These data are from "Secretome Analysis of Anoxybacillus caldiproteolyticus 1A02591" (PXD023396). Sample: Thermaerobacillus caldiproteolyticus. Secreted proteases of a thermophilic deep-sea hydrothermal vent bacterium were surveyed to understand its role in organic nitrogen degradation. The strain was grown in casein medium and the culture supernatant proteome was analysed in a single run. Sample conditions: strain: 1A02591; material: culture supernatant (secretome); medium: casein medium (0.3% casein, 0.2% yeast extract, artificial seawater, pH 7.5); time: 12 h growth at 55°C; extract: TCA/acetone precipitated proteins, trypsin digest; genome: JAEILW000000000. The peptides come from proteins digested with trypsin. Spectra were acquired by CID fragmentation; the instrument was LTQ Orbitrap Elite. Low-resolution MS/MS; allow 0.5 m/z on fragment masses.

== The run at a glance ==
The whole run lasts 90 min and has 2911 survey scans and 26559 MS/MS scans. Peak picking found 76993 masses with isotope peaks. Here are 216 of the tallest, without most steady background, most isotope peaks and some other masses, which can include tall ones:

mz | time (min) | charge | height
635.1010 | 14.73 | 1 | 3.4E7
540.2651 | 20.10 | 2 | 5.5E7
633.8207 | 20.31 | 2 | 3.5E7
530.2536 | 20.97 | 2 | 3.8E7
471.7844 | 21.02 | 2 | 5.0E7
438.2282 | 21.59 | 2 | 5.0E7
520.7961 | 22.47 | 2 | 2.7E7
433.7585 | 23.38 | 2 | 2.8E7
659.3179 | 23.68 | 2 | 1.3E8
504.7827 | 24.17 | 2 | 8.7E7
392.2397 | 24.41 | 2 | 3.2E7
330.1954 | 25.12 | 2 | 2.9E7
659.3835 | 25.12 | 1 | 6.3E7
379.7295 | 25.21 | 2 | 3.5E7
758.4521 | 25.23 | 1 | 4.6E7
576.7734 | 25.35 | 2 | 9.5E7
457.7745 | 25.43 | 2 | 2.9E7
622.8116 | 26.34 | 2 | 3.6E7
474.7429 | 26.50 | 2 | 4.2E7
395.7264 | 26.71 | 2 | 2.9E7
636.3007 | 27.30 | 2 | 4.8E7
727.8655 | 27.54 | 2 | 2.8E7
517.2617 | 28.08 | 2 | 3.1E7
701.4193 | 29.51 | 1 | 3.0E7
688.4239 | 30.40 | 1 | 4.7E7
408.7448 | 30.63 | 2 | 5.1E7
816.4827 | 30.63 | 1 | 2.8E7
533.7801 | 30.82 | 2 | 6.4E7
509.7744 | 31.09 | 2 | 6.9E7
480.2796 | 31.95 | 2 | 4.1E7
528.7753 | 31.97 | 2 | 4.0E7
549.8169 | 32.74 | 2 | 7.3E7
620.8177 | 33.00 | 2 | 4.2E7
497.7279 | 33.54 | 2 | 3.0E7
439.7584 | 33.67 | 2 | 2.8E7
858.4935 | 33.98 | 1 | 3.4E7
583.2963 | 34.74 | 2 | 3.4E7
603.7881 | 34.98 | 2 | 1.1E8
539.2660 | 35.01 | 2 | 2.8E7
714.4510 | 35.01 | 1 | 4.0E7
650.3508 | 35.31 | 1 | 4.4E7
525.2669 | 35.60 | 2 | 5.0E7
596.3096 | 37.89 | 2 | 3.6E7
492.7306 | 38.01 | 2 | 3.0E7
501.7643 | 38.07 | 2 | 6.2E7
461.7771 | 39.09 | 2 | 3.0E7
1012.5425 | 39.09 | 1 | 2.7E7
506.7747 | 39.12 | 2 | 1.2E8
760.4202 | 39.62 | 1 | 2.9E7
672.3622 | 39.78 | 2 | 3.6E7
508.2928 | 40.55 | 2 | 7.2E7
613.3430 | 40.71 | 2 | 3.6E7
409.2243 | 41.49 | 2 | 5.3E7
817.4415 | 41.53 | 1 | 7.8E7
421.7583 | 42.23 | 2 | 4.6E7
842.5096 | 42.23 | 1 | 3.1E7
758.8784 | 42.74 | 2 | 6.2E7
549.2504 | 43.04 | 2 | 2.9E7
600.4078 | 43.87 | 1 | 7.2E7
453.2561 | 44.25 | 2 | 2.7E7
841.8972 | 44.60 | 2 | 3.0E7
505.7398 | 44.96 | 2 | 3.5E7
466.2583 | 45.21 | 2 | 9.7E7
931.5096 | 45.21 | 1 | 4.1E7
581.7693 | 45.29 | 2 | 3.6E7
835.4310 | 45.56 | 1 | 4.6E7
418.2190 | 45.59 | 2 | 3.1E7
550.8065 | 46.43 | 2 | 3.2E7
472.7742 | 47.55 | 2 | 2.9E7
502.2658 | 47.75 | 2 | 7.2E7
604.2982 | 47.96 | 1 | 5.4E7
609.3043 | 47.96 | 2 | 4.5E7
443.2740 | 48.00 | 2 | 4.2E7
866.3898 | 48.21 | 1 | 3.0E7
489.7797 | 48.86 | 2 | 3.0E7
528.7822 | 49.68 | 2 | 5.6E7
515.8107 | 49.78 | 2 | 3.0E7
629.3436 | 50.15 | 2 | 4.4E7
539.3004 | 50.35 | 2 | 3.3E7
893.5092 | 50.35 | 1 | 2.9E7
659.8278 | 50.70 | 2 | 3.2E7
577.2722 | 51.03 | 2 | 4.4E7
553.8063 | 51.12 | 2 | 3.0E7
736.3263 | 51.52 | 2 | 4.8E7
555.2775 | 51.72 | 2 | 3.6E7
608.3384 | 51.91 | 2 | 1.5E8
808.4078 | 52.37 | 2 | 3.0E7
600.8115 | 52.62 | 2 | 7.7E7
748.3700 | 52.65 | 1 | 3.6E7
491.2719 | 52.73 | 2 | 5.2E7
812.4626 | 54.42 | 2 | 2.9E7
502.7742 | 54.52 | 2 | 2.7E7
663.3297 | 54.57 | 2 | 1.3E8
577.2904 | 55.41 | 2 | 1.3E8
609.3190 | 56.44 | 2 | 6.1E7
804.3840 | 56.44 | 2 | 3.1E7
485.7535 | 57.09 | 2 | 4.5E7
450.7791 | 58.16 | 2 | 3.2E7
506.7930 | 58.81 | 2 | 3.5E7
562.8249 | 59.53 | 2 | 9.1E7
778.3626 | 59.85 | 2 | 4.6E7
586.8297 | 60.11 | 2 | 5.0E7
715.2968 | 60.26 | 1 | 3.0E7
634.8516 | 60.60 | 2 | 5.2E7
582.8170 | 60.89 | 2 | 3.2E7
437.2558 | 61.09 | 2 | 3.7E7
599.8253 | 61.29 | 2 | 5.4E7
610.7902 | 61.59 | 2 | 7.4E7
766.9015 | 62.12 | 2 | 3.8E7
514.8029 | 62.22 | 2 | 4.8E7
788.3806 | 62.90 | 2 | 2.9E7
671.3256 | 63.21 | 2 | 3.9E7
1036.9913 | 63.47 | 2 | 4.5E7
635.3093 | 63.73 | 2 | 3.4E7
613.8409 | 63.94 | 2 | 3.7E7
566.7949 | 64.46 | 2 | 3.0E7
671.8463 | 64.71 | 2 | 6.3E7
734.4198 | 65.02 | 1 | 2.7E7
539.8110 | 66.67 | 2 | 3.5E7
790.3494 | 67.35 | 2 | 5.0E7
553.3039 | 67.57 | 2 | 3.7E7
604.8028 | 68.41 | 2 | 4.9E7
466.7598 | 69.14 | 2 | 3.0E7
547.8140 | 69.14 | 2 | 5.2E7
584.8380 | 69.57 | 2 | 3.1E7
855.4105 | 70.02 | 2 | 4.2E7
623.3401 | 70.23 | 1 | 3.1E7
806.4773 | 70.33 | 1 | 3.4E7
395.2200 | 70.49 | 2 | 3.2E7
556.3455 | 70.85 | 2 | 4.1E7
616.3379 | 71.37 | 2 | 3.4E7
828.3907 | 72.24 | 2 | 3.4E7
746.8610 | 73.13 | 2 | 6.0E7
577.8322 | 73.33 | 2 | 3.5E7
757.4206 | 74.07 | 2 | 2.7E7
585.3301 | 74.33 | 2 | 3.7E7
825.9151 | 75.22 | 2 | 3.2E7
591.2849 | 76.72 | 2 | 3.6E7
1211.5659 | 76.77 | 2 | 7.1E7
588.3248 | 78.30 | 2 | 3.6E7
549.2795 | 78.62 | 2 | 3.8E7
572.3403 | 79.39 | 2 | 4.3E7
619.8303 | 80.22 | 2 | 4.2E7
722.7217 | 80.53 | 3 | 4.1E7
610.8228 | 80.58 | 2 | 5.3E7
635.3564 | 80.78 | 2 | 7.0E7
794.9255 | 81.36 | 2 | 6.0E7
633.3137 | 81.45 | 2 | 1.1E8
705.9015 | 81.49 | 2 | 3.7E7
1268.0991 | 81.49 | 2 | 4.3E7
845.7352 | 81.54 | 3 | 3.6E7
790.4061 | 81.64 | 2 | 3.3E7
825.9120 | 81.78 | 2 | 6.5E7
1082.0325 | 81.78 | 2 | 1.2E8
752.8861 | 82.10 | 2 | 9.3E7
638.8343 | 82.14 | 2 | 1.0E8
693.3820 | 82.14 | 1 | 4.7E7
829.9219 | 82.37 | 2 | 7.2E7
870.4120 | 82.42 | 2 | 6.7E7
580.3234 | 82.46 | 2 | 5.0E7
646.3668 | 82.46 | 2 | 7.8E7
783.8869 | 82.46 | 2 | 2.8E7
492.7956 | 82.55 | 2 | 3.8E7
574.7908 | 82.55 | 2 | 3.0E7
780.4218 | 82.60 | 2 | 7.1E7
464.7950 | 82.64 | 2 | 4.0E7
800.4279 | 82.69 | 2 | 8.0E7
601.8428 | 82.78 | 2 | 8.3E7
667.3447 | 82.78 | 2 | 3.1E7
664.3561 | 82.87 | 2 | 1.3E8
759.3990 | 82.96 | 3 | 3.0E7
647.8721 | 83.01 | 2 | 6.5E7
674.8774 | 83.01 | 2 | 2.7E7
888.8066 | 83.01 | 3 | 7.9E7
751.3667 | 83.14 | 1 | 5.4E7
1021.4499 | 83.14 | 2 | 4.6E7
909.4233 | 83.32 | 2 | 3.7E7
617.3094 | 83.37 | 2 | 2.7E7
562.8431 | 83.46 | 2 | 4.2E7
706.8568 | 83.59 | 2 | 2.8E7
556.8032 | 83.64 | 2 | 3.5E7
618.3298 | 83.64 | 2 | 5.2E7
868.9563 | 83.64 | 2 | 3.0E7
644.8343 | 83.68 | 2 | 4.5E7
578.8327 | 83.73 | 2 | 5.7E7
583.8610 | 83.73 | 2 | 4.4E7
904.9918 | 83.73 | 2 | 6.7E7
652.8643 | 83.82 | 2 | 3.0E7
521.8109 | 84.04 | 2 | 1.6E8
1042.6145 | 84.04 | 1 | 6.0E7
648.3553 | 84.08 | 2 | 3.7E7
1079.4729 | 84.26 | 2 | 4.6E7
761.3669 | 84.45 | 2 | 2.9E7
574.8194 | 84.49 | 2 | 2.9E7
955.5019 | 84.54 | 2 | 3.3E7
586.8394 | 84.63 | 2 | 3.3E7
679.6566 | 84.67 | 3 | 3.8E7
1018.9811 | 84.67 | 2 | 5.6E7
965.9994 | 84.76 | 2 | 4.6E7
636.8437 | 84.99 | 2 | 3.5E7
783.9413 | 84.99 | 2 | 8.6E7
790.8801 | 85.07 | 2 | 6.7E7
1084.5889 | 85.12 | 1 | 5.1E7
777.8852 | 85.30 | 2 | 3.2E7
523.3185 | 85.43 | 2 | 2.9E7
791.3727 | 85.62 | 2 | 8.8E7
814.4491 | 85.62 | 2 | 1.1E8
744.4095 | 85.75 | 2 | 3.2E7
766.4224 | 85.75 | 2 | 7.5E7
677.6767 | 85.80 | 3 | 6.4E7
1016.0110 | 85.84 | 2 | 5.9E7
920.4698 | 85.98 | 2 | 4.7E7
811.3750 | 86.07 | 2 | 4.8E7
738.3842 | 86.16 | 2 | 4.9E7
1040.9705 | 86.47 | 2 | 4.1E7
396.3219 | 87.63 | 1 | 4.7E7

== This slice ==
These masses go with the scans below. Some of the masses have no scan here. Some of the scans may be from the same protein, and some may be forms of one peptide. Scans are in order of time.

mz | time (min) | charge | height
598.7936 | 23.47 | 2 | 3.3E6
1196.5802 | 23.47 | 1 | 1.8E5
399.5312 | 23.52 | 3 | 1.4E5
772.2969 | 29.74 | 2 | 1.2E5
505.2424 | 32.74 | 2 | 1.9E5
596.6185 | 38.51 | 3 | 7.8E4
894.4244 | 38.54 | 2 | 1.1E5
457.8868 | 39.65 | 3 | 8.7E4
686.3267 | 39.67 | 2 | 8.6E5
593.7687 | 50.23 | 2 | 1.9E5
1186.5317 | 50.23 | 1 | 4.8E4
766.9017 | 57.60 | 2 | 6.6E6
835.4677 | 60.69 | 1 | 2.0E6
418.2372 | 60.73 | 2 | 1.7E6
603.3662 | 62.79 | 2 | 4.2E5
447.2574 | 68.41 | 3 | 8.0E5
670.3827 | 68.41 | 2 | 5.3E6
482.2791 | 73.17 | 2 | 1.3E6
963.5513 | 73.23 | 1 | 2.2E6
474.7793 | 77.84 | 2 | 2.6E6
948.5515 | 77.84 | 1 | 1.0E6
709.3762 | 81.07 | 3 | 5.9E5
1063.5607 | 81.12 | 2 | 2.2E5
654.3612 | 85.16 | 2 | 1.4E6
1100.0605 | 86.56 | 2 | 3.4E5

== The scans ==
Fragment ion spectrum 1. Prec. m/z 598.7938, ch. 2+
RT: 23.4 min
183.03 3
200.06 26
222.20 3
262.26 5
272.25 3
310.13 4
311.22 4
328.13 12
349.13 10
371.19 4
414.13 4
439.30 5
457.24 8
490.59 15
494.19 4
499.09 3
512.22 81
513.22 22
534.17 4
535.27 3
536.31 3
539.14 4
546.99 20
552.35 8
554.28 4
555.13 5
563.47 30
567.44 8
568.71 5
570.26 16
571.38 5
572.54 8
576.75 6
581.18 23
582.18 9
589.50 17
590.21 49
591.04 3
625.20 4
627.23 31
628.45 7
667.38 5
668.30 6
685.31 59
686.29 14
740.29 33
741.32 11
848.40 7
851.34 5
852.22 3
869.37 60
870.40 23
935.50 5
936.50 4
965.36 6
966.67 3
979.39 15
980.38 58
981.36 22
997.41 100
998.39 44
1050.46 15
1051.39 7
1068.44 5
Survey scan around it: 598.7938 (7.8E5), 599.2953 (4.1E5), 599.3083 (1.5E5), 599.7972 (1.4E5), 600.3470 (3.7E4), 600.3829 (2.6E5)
Rank 1: AKQELDYSDK
Match probability: 0.99
Other possibilities: none found
From: Phosphoglycerol transferase MdoB-like AlkP superfamily enzyme (HNR31_000223, A0A7W0BWI9, Thermaerobacillus caldiproteolyticus)
Annotation: 183.03 [b2-NH3], 200.06 [b2], 310.13 [b3-H2O], 311.22 [b3-NH3], 328.13 [b3], 349.13 [y3], 439.30 [b4-H2O], 457.24 [b4], 494.19 [y4-H2O], 512.22 [y4], 513.22 [y4 isotope], 552.35 [b5-H2O], 563.47 [y9 2+], 570.26 [b5], 571.38 [b5 isotope], 590.21 [precursor-H2O 2+], 627.23 [y5], 667.38 [b6-H2O], 668.30 [b6-NH3], 685.31 [b6], 686.29 [b6 isotope], 740.29 [y6], 741.32 [y6 isotope], 848.40 [b7], 851.34 [y7-H2O], 852.22 [y7-H2O isotope], 869.37 [y7], 870.40 [y7 isotope], 935.50 [b8], 936.50 [b8 isotope], 979.39 [y8-H2O], 980.38 [y8-NH3], 981.36 [y8-NH3 isotope], 997.41 [y8], 998.39 [y8 isotope], 1050.46 [b9], 1051.39 [b9 isotope]

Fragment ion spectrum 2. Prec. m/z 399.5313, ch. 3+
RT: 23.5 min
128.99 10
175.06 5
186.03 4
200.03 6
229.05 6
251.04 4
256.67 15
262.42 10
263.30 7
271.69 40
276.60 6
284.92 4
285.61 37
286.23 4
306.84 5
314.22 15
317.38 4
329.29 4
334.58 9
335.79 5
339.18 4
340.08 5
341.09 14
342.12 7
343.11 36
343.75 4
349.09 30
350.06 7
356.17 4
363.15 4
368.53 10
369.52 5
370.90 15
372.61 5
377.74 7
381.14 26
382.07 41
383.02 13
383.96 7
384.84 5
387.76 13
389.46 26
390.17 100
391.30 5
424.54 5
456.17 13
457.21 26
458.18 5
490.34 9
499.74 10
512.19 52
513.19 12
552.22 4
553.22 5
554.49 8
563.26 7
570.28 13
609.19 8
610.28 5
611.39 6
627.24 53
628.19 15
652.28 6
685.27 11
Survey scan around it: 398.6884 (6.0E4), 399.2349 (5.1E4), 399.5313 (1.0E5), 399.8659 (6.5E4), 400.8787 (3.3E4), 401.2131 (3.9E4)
Same neutral mass as scan 1, at another charge and at about the same time. Recurring here: scan 1's b2, b4, b5, b6, y3, y4, y5 and y9 2+.
Rank 1: AKQELDYSDK
Match probability: 0.99
Other possibilities: none found
From: Phosphoglycerol transferase MdoB-like AlkP superfamily enzyme (HNR31_000223, A0A7W0BWI9, Thermaerobacillus caldiproteolyticus)
Annotation: 128.99 [y1-H2O], 200.03 [b2], 256.67 [y4 2+], 285.61 [b5 2+], 314.22 [y5 2+], 343.11 [b6 2+], 349.09 [y3], 350.06 [y3 isotope], 370.90 [y6 2+], 457.21 [b4], 458.18 [b4 isotope], 490.34 [y8-H2O 2+], 512.19 [y4], 513.19 [y4 isotope], 563.26 [y9 2+], 570.28 [b5], 627.24 [y5], 628.19 [y5 isotope], 685.27 [b6]

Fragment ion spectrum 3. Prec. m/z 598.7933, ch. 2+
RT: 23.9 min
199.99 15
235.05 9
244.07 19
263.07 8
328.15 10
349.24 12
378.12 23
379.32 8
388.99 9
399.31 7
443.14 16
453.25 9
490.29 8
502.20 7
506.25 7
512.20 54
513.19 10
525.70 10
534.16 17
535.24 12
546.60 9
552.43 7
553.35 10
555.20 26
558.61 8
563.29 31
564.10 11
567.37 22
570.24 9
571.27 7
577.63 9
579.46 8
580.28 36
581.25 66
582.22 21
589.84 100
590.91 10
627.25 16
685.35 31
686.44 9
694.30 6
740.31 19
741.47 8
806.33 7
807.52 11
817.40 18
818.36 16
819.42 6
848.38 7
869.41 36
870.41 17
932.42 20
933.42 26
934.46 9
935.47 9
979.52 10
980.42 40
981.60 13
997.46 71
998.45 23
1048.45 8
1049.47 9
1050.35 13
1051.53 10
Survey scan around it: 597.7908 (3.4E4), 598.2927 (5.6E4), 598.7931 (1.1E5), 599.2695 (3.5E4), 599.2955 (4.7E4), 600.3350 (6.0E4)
The same neutral mass as scan 2, at another charge and at about the same time. Shared peaks include scan 2's b2, b5, b6, y3, y4, y5 and y9 2+.
Rank 1: AKQELDYSDK
Match probability: 0.99
Other possibilities: none found
From: Phosphoglycerol transferase MdoB-like AlkP superfamily enzyme (HNR31_000223, A0A7W0BWI9, Thermaerobacillus caldiproteolyticus)
Annotation: 199.99 [b2], 244.07 [y2-H2O], 328.15 [b3], 349.24 [y3], 512.20 [y4], 513.19 [y4 isotope], 552.43 [b5-H2O], 553.35 [b5-NH3], 563.29 [y9 2+], 570.24 [b5], 589.84 [precursor-H2O 2+], 627.25 [y5], 685.35 [b6], 686.44 [b6 isotope], 740.31 [y6], 741.47 [y6 isotope], 848.38 [b7], 869.41 [y7], 870.41 [y7 isotope], 935.47 [b8], 980.42 [y8-NH3], 981.60 [y8-NH3 isotope], 997.46 [y8], 998.45 [y8 isotope], 1050.35 [b9], 1051.53 [b9 isotope]

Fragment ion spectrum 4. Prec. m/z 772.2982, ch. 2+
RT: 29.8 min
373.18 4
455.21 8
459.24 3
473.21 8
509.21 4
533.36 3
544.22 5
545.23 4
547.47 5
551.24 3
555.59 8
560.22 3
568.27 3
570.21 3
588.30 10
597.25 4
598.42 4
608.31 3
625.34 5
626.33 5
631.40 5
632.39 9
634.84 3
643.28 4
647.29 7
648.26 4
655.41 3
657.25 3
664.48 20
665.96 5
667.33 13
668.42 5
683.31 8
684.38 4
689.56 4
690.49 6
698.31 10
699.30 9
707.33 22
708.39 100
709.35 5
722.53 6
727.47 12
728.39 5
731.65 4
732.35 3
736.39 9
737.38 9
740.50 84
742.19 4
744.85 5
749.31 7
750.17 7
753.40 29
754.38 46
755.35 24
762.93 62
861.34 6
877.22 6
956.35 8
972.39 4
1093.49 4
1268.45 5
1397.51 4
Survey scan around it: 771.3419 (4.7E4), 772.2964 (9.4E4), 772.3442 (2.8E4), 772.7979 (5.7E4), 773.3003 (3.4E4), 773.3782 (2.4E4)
Rank 1: TDM(+15.99)SHC(+57.02)EPYMEK
Match probability: 0.98
Other possibilities: none found
From: Phosphoglycerol transferase MdoB-like AlkP superfamily enzyme (HNR31_000223, A0A7W0BWI9, Thermaerobacillus caldiproteolyticus)
Annotation: 547.47 [y8 2+], 560.22 [a5], 588.30 [b5], 664.48 [y10 2+], 667.33 [y5], 668.42 [y5 isotope], 762.93 [precursor-H2O 2+], 877.22 [b7], 956.35 [y7 or b8-H2O], 1093.49 [y8], 1268.45 [b10], 1397.51 [b11]

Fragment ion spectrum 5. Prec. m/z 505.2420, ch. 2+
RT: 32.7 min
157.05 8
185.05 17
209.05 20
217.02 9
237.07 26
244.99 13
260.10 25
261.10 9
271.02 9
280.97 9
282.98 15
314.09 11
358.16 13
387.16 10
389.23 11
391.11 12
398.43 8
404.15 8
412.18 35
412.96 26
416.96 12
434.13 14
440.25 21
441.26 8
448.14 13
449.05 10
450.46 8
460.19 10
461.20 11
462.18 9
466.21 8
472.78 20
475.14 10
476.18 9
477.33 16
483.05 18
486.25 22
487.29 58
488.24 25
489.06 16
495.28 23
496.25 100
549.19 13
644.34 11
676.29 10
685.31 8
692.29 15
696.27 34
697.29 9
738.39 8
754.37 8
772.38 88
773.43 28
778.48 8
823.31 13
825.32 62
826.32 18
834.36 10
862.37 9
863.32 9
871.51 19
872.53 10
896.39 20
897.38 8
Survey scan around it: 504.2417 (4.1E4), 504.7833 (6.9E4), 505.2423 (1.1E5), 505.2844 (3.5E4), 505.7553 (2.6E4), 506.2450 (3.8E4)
Rank 1: IAEFC(+57.02)QNK
Match probability: 0.99
Other possibilities: none found
From: DNA topoisomerase (HNR31_002722, A0A7V9Z8C3, Thermaerobacillus caldiproteolyticus)
Annotation: 157.05 [a2], 185.05 [b2], 314.09 [b3], 389.23 [y3], 461.20 [b4], 496.25 [precursor-H2O 2+], 549.19 [y4], 696.27 [y5], 697.29 [y5 isotope], 825.32 [y6], 826.32 [y6 isotope], 863.32 [b7], 896.39 [y7], 897.38 [y7 isotope]

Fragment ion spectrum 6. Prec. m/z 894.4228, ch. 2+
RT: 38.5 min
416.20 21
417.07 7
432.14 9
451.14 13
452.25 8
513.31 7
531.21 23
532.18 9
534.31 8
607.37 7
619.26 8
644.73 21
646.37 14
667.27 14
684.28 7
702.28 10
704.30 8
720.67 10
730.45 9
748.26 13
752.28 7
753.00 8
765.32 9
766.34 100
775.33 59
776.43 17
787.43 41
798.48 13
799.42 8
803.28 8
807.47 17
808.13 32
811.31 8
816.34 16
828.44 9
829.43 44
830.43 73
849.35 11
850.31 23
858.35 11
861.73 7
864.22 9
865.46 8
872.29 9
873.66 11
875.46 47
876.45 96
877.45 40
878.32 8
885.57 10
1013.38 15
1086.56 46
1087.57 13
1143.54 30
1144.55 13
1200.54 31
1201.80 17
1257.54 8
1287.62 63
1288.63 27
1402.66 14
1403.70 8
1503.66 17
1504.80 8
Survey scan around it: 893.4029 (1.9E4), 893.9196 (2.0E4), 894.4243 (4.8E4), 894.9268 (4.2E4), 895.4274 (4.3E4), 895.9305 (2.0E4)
Rank 1: GVQTDSGGPVDEDDLKR
Match probability: 0.99
Other possibilities: none found
From: Type IV pilus assembly protein PilA (HNR31_000417, A0A7V9Z457, Thermaerobacillus caldiproteolyticus)
Annotation: 416.20 [y3], 417.07 [y3 isotope], 513.31 [y4-H2O], 531.21 [y4], 532.18 [y4 isotope], 644.73 [y12 2+], 646.37 [y5], 684.28 [b8-H2O], 702.28 [b8], 752.28 [y14 2+], 775.33 [y6], 776.43 [y6 isotope], 807.47 [b16 2+ or y15-H2O 2+], 816.34 [y15 2+], 872.29 [y7-H2O], 885.57 [precursor-H2O 2+], 1013.38 [b11], 1086.56 [y9], 1087.57 [y9 isotope], 1143.54 [y10], 1144.55 [y10 isotope], 1200.54 [y11], 1257.54 [b13], 1287.62 [y12], 1288.63 [y12 isotope], 1402.66 [y13], 1403.70 [y13 isotope], 1503.66 [y14], 1504.80 [y14 isotope]

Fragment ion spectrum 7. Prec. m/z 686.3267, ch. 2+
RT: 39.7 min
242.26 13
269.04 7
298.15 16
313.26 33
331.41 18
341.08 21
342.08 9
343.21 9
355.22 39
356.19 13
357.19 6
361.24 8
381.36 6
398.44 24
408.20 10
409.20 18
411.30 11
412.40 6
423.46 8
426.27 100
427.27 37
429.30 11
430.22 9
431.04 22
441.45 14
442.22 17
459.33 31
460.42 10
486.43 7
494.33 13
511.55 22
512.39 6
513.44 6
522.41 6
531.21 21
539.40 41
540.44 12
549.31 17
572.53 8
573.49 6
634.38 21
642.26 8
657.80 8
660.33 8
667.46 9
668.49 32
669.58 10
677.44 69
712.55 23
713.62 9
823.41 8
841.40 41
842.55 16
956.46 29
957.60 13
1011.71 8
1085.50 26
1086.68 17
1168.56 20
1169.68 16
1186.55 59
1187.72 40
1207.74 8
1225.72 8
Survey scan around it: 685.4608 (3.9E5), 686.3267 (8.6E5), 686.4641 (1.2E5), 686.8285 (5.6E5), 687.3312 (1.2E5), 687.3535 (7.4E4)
Rank 1: GKTEDEYGMTIK
Match probability: 0.99
Other possibilities: none found
From: Type III pantothenate kinase (coaX, A0A7V9Z9V1, Thermaerobacillus caldiproteolyticus)
Annotation: 242.26 [y2-H2O], 269.04 [b3-H2O], 361.24 [y3], 513.44 [b5-H2O], 531.21 [b5], 549.31 [y5], 642.26 [b6-H2O], 657.80 [y11 2+], 660.33 [b6], 677.44 [precursor-H2O 2+], 841.40 [y7], 842.55 [y7 isotope], 956.46 [y8], 957.60 [y8 isotope], 1085.50 [y9], 1086.68 [y9 isotope], 1168.56 [y10-H2O], 1169.68 [y10-H2O isotope], 1186.55 [y10], 1187.72 [y10 isotope], 1225.72 [b11]

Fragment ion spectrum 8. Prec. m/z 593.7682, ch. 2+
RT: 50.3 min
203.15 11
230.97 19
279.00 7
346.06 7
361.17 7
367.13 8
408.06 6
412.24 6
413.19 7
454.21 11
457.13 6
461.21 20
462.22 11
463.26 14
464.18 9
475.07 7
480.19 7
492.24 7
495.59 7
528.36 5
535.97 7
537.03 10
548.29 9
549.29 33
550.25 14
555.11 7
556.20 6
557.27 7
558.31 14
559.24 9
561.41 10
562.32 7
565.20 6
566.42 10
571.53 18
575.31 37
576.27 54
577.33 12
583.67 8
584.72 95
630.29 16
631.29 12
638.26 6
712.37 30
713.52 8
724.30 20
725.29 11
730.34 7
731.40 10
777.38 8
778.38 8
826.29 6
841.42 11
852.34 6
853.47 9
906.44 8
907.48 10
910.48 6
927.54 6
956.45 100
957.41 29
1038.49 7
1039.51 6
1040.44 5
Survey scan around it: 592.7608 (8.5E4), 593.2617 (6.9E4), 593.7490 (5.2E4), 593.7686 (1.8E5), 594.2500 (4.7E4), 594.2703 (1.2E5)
Relative to scan 7, this peptide measures about 185.12 Da lighter. Shared peaks include scan 7's y3, y5, y7 and y8. Moved by the same mass: scan 7's b5 to 346.06 (b3 here), b11 to 1040.44 (b9 here).
Rank 1: TEDEYGMTIK
Match probability: 0.99
Other possibilities: none found
From: Type III pantothenate kinase (coaX, A0A7V9Z9V1, Thermaerobacillus caldiproteolyticus)
Annotation: 203.15 [a2], 230.97 [b2], 346.06 [b3], 361.17 [y3], 457.13 [b4-H2O], 492.24 [y4], 549.29 [y5], 550.25 [y5 isotope], 584.72 [precursor-H2O 2+], 638.26 [b5], 712.37 [y6], 713.52 [y6 isotope], 826.29 [b7], 841.42 [y7], 956.45 [y8], 957.41 [y8 isotope], 1040.44 [b9]

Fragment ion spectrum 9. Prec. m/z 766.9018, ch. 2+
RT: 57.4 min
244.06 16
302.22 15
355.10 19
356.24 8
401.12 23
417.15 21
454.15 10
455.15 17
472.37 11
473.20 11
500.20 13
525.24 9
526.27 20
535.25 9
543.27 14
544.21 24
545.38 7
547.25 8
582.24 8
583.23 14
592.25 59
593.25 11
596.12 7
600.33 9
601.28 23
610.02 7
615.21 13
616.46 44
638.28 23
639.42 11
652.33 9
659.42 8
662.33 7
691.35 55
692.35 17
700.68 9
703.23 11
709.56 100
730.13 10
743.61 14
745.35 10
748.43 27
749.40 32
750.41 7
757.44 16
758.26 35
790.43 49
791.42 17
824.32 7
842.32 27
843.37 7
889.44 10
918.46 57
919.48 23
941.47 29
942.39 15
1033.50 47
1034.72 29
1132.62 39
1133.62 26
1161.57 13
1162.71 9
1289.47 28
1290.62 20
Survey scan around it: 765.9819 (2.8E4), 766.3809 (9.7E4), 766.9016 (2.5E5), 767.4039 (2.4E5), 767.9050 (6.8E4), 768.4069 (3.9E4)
Rank 1: no reliable match

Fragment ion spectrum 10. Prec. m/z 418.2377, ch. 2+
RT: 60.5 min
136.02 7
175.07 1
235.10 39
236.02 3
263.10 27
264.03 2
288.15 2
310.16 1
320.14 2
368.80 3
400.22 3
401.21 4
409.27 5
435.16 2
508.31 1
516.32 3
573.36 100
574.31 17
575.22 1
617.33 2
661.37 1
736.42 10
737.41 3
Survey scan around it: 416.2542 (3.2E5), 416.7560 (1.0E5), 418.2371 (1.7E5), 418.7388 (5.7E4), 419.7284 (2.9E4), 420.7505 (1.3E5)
Rank 1: VYGDLLR
Match probability: 0.99
Other possibilities: none found
From: Phosphoglycerol transferase MdoB-like AlkP superfamily enzyme (HNR31_000223, A0A7W0BWI9, Thermaerobacillus caldiproteolyticus)
Annotation: 136.02 [Imm-Y], 175.07 [y1], 235.10 [a2], 263.10 [b2], 288.15 [y2], 320.14 [b3], 368.80 [y6 2+], 401.21 [y3], 409.27 [precursor-H2O 2+], 435.16 [b4], 516.32 [y4], 573.36 [y5], 574.31 [y5 isotope], 661.37 [b6], 736.42 [y6], 737.41 [y6 isotope]

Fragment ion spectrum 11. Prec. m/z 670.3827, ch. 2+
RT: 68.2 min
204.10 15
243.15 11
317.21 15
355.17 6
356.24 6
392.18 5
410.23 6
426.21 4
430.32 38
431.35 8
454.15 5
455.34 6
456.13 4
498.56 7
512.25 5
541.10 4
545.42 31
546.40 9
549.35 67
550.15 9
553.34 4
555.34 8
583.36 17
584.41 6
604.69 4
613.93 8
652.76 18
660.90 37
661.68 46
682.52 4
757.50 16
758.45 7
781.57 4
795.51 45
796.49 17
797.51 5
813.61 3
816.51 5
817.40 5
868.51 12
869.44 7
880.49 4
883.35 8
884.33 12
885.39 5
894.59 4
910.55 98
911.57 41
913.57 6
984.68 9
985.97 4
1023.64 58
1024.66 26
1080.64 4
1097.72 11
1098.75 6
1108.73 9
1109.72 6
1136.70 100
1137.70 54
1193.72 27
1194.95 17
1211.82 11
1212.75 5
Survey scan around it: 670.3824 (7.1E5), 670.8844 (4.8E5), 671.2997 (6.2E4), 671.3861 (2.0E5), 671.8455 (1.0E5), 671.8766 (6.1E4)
Rank 1: IEIARPDDIIGK
Match probability: 0.99
Other possibilities: none found
From: Type III pantothenate kinase (coaX, A0A7V9Z9V1, Thermaerobacillus caldiproteolyticus)
Annotation: 204.10 [y2], 243.15 [b2], 317.21 [y3], 356.24 [b3], 430.32 [y4], 431.35 [y4 isotope], 545.42 [y5], 546.40 [y5 isotope], 549.35 [y10 2+], 555.34 [a5], 583.36 [b5], 584.41 [b5 isotope], 613.93 [y11 2+], 661.68 [precursor-H2O 2+], 757.50 [y7], 758.45 [y7 isotope], 795.51 [b7], 796.49 [b7 isotope], 910.55 [b8], 911.57 [b8 isotope], 913.57 [y8], 984.68 [y9], 1023.64 [b9], 1024.66 [b9 isotope], 1080.64 [y10-NH3], 1097.72 [y10], 1098.75 [y10 isotope], 1108.73 [a10], 1136.70 [b10], 1137.70 [b10 isotope], 1193.72 [b11]

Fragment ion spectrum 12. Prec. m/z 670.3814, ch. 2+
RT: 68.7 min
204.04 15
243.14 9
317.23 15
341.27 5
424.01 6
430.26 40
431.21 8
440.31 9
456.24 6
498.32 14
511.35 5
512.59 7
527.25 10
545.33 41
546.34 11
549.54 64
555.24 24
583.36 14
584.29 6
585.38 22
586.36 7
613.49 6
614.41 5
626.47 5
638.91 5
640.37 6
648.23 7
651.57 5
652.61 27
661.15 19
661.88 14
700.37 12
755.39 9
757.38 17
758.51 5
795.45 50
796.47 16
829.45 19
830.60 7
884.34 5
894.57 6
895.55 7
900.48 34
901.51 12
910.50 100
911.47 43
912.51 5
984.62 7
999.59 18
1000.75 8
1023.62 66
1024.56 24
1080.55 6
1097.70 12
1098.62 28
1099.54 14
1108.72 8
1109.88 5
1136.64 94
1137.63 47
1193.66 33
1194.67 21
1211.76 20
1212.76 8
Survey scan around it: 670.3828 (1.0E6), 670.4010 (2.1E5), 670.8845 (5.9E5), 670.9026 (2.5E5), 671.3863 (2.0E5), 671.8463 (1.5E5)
Same precursor as scan 11. The peaks in common include that scan's y2, y3, y4, y5, y7, y9, y10 and y10 2+.
Rank 1: IEIARPDDIIGK
Match probability: 0.99
Other possibilities: none found
From: Type III pantothenate kinase (coaX, A0A7V9Z9V1, Thermaerobacillus caldiproteolyticus)
Annotation: 204.04 [y2], 243.14 [b2], 317.23 [y3], 430.26 [y4], 431.21 [y4 isotope], 527.25 [y5-H2O], 545.33 [y5], 546.34 [y5 isotope], 549.54 [y10 2+], 583.36 [b5], 584.29 [b5 isotope], 757.38 [y7], 758.51 [y7 isotope], 795.45 [b7], 796.47 [b7 isotope], 895.55 [y8-H2O], 910.50 [b8], 911.47 [b8 isotope], 984.62 [y9], 1023.62 [b9], 1024.56 [b9 isotope], 1080.55 [y10-NH3], 1097.70 [y10], 1108.72 [a10], 1136.64 [b10], 1137.63 [b10 isotope], 1193.66 [b11], 1194.67 [b11 isotope]

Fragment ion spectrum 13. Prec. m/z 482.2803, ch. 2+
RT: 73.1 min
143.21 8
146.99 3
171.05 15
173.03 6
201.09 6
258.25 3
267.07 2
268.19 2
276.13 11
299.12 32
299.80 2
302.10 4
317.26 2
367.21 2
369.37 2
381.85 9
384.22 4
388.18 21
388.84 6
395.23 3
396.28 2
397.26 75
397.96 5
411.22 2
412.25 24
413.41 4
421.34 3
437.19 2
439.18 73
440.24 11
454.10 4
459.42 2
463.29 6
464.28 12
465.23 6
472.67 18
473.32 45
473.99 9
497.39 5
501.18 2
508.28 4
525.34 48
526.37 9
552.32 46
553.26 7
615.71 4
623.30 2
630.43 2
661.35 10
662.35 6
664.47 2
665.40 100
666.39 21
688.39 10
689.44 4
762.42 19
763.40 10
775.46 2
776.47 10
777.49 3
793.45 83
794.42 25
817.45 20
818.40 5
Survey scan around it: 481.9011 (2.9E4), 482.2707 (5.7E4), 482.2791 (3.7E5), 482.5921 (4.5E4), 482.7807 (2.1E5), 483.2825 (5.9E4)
Rank 1: GLQLLYEK
Match probability: 0.99
Other possibilities: none found
From: Type III pantothenate kinase (coaX, A0A7V9Z9V1, Thermaerobacillus caldiproteolyticus)
Annotation: 143.21 [a2], 146.99 [y1], 171.05 [b2], 276.13 [y2], 299.12 [b3], 384.22 [a4], 388.18 [y6-H2O 2+], 395.23 [b4-NH3], 397.26 [y6 2+], 412.25 [b4], 413.41 [b4 isotope], 439.18 [y3], 440.24 [y3 isotope], 473.32 [precursor-H2O 2+], 497.39 [a5], 508.28 [b5-NH3], 525.34 [b5], 526.37 [b5 isotope], 552.32 [y4], 553.26 [y4 isotope], 665.40 [y5], 666.39 [y5 isotope], 688.39 [b6], 689.44 [b6 isotope], 775.46 [y6-H2O], 776.47 [y6-NH3], 777.49 [y6-NH3 isotope], 793.45 [y6], 794.42 [y6 isotope], 817.45 [b7], 818.40 [b7 isotope]

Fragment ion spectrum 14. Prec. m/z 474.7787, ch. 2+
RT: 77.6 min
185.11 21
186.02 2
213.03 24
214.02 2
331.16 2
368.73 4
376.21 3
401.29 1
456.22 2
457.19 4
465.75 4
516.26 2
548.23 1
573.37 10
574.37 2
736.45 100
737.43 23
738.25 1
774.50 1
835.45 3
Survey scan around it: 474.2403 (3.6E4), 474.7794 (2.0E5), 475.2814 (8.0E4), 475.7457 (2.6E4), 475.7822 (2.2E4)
Compared with scan 10, this peptide measures about 113.08 Da heavier. Shared peaks include that scan's y3, y5, y6 and y6 2+. Shifted by that mass: that scan's b2 to 376.21 (b3 here), b4 to 548.23 (b5 here), b6 to 774.50 (b7 here).
Rank 1: IVYGDLLR
Match probability: 0.99
Other possibilities: none found
From: Phosphoglycerol transferase MdoB-like AlkP superfamily enzyme (HNR31_000223, A0A7W0BWI9, Thermaerobacillus caldiproteolyticus)
Annotation: 185.11 [a2], 213.03 [b2], 368.73 [y6 2+], 376.21 [b3], 401.29 [y3], 465.75 [precursor-H2O 2+], 548.23 [b5], 573.37 [y5], 574.37 [y5 isotope], 736.45 [y6], 737.43 [y6 isotope], 774.50 [b7], 835.45 [y7]

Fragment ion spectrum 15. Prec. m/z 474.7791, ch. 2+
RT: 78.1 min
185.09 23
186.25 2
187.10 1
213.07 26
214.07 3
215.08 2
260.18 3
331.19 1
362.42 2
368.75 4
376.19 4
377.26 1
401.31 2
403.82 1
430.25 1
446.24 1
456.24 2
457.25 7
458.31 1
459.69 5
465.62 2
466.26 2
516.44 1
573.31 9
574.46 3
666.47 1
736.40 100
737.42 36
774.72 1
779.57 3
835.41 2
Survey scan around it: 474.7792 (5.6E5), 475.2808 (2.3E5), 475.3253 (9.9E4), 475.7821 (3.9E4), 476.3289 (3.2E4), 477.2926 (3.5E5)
Same precursor as scan 14. The peaks in common include scan 14's b2, b3, y5, y6 and y6 2+.
Rank 1: IVYGDLLR
Match probability: 0.99
Other possibilities: none found
From: Phosphoglycerol transferase MdoB-like AlkP superfamily enzyme (HNR31_000223, A0A7W0BWI9, Thermaerobacillus caldiproteolyticus)
Annotation: 185.09 [a2], 213.07 [b2], 368.75 [y6 2+], 376.19 [b3], 377.26 [b3 isotope], 573.31 [y5], 574.46 [y5 isotope], 736.40 [y6], 737.42 [y6 isotope]

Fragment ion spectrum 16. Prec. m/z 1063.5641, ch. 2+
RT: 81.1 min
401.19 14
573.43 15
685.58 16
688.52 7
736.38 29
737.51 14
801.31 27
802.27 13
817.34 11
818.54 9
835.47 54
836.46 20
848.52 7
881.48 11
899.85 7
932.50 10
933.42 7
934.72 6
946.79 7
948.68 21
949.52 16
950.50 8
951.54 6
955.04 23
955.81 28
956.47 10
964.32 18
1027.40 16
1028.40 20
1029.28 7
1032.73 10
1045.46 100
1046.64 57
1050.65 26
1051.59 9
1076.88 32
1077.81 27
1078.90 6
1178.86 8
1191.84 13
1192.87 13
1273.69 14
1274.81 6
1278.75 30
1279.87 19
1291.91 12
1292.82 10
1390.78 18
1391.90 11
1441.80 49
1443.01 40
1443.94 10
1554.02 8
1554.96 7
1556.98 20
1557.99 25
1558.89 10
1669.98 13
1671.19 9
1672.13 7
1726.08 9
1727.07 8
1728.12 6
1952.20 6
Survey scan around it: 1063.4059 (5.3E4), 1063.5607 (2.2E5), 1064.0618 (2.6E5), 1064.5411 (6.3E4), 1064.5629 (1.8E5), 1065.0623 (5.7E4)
Relative to scan 1, the neutral mass is about 929.54 Da heavier. Shared peaks include that scan's b6, b7 and b9. Shifted by that mass, divided by the ion's charge: scan 1's y3 to 1278.75 (y11 here), y4 to 1441.80 (y12 here), y5 to 1556.98 (y13 here), y6 to 1669.98 (y14 here), y9 2+ to 1028.40 (y17 2+ here).
Rank 1: AKQELDYSDKIVYGDLLR
Match probability: 0.99
Other possibilities: none found
From: Phosphoglycerol transferase MdoB-like AlkP superfamily enzyme (HNR31_000223, A0A7W0BWI9, Thermaerobacillus caldiproteolyticus)
Annotation: 401.19 [y3], 573.43 [y5], 685.58 [b6], 736.38 [y6], 737.51 [y6 isotope], 835.47 [y7], 836.46 [y7 isotope], 848.52 [b7], 899.85 [y15 2+], 948.68 [y8], 949.52 [y8 isotope], 964.32 [y16 2+], 1028.40 [y17 2+], 1050.65 [b9], 1051.59 [b9 isotope], 1076.88 [y9], 1077.81 [y9 isotope], 1178.86 [b10], 1191.84 [y10], 1273.69 [b11-H2O], 1278.75 [y11], 1279.87 [y11 isotope], 1291.91 [b11], 1292.82 [b11 isotope], 1390.78 [b12], 1391.90 [b12 isotope], 1441.80 [y12], 1554.02 [b13], 1554.96 [b13 isotope], 1556.98 [y13], 1669.98 [y14], 1726.08 [b15], 1727.07 [b15 isotope], 1952.20 [b17]

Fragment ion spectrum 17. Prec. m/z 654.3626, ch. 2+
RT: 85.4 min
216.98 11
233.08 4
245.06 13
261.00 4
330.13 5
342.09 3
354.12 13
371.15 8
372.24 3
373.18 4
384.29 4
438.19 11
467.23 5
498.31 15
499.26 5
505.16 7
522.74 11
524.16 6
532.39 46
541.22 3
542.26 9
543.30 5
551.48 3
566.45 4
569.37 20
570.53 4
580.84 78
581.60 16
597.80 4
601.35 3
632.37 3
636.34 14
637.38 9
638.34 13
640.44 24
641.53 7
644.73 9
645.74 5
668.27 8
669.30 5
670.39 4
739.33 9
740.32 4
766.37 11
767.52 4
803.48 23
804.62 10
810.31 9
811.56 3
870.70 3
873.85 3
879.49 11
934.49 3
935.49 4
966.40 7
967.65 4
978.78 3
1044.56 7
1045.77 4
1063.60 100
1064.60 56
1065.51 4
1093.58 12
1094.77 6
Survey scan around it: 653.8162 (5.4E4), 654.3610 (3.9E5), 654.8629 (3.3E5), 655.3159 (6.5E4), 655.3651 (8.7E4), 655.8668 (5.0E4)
Rank 1: TLDVLQSLYQK
Match probability: 0.90
Other possibilities: none found
From: DNA topoisomerase (HNR31_002722, A0A7V9Z8C3, Thermaerobacillus caldiproteolyticus)
Annotation: 330.13 [b3], 438.19 [y3], 542.26 [b5], 638.34 [y5], 670.39 [b6], 739.33 [b7-H2O], 766.37 [y6], 767.52 [y6 isotope], 879.49 [y7], 1093.58 [y9], 1094.77 [y9 isotope]

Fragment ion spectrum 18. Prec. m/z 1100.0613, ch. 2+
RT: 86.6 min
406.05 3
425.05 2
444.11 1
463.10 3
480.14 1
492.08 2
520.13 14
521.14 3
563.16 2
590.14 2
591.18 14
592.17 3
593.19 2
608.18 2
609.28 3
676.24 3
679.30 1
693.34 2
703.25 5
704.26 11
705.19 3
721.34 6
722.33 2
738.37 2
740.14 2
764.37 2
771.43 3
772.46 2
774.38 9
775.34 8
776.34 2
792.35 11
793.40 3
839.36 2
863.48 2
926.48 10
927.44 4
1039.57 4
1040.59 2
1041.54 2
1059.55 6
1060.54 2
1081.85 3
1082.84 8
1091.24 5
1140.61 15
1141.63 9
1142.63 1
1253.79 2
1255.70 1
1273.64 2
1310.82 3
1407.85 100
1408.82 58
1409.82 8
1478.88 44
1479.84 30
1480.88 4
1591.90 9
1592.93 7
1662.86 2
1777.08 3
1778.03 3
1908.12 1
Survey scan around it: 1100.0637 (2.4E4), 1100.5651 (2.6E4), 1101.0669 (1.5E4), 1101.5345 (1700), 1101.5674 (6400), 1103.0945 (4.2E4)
Rank 1: QYMGGAIAPGITISTEALYSR
Match probability: 0.99
Other possibilities: none found
From: Type III pantothenate kinase (coaX, A0A7V9Z9V1, Thermaerobacillus caldiproteolyticus)
Annotation: 406.05 [b3-NH3], 463.10 [b4-NH3], 520.13 [b5-NH3], 521.14 [b5-NH3 isotope], 590.14 [b6-H2O], 591.18 [b6-NH3], 592.17 [b6-NH3 isotope], 608.18 [b6], 609.28 [y5], 703.25 [b7-H2O], 704.26 [b7-NH3], 705.19 [b7-NH3 isotope], 738.37 [y6], 774.38 [b8-H2O], 792.35 [b8], 793.40 [b8 isotope], 839.36 [y7], 926.48 [y8], 927.44 [y8 isotope], 1039.57 [y9], 1040.59 [y9 isotope], 1041.54 [b11-H2O], 1059.55 [b11], 1060.54 [b11 isotope], 1091.24 [precursor-H2O 2+], 1140.61 [y10], 1141.63 [y10 isotope], 1255.70 [b13-H2O], 1273.64 [b13], 1310.82 [y12], 1407.85 [y13], 1408.82 [y13 isotope], 1478.88 [y14], 1479.84 [y14 isotope], 1591.90 [y15], 1592.93 [y15 isotope], 1777.08 [y18], 1778.03 [y18 isotope]

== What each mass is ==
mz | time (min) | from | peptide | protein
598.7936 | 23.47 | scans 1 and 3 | AKQELDYSDK | Phosphoglycerol transferase MdoB-like AlkP superfamily enzyme (A0A7W0BWI9)
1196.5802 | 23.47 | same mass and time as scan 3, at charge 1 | AKQELDYSDK | Phosphoglycerol transferase MdoB-like AlkP superfamily enzyme (A0A7W0BWI9)
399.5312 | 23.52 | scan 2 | AKQELDYSDK | Phosphoglycerol transferase MdoB-like AlkP superfamily enzyme (A0A7W0BWI9)
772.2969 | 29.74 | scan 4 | TDM(+15.99)SHC(+57.02)EPYMEK | Phosphoglycerol transferase MdoB-like AlkP superfamily enzyme (A0A7W0BWI9)
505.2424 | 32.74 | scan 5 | IAEFC(+57.02)QNK | DNA topoisomerase (A0A7V9Z8C3)
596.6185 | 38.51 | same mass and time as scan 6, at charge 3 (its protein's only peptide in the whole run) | GVQTDSGGPVDEDDLKR | Type IV pilus assembly protein PilA (A0A7V9Z457) (rests on one peptide)
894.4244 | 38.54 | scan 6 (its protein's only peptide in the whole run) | GVQTDSGGPVDEDDLKR | Type IV pilus assembly protein PilA (A0A7V9Z457) (rests on one peptide)
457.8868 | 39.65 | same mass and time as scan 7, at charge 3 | GKTEDEYGMTIK | coaX
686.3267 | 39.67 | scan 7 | GKTEDEYGMTIK | coaX
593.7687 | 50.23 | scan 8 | TEDEYGMTIK | coaX
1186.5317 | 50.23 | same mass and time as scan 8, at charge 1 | TEDEYGMTIK | coaX
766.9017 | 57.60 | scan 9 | unknown | -
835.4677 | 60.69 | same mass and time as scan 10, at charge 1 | VYGDLLR | Phosphoglycerol transferase MdoB-like AlkP superfamily enzyme (A0A7W0BWI9)
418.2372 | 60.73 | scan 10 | VYGDLLR | Phosphoglycerol transferase MdoB-like AlkP superfamily enzyme (A0A7W0BWI9)
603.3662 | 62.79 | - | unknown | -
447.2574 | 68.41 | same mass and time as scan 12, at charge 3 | IEIARPDDIIGK | coaX
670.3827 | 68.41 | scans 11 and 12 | IEIARPDDIIGK | coaX
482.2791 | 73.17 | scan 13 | GLQLLYEK | coaX
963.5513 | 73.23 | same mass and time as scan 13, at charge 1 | GLQLLYEK | coaX
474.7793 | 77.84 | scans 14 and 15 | IVYGDLLR | Phosphoglycerol transferase MdoB-like AlkP superfamily enzyme (A0A7W0BWI9)
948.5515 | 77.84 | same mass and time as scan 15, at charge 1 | IVYGDLLR | Phosphoglycerol transferase MdoB-like AlkP superfamily enzyme (A0A7W0BWI9)
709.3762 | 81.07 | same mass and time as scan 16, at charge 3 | AKQELDYSDKIVYGDLLR | Phosphoglycerol transferase MdoB-like AlkP superfamily enzyme (A0A7W0BWI9)
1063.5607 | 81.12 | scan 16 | AKQELDYSDKIVYGDLLR | Phosphoglycerol transferase MdoB-like AlkP superfamily enzyme (A0A7W0BWI9)
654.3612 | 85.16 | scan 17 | TLDVLQSLYQK | DNA topoisomerase (A0A7V9Z8C3)
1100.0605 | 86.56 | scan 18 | QYMGGAIAPGITISTEALYSR | coaX

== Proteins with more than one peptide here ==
- Scans 1, 2, 3, 4, 10, 14, 15 and 16: 5 peptides of Phosphoglycerol transferase MdoB-like AlkP superfamily enzyme (HNR31_000223, A0A7W0BWI9, Thermaerobacillus caldiproteolyticus). These scans cover residues 586-615 of its 619 residues.
- Scans 5 and 17: 2 peptides of DNA topoisomerase (HNR31_002722, A0A7V9Z8C3, Thermaerobacillus caldiproteolyticus). These scans cover residues 258-265 and 305-315 of its 716 residues.
- Scans 7, 8, 11, 12, 13 and 18: 5 peptides of Type III pantothenate kinase (coaX, A0A7V9Z9V1, Thermaerobacillus caldiproteolyticus). These scans cover residues 33-44, 144-164, 171-182 and 245-252 of its 257 residues.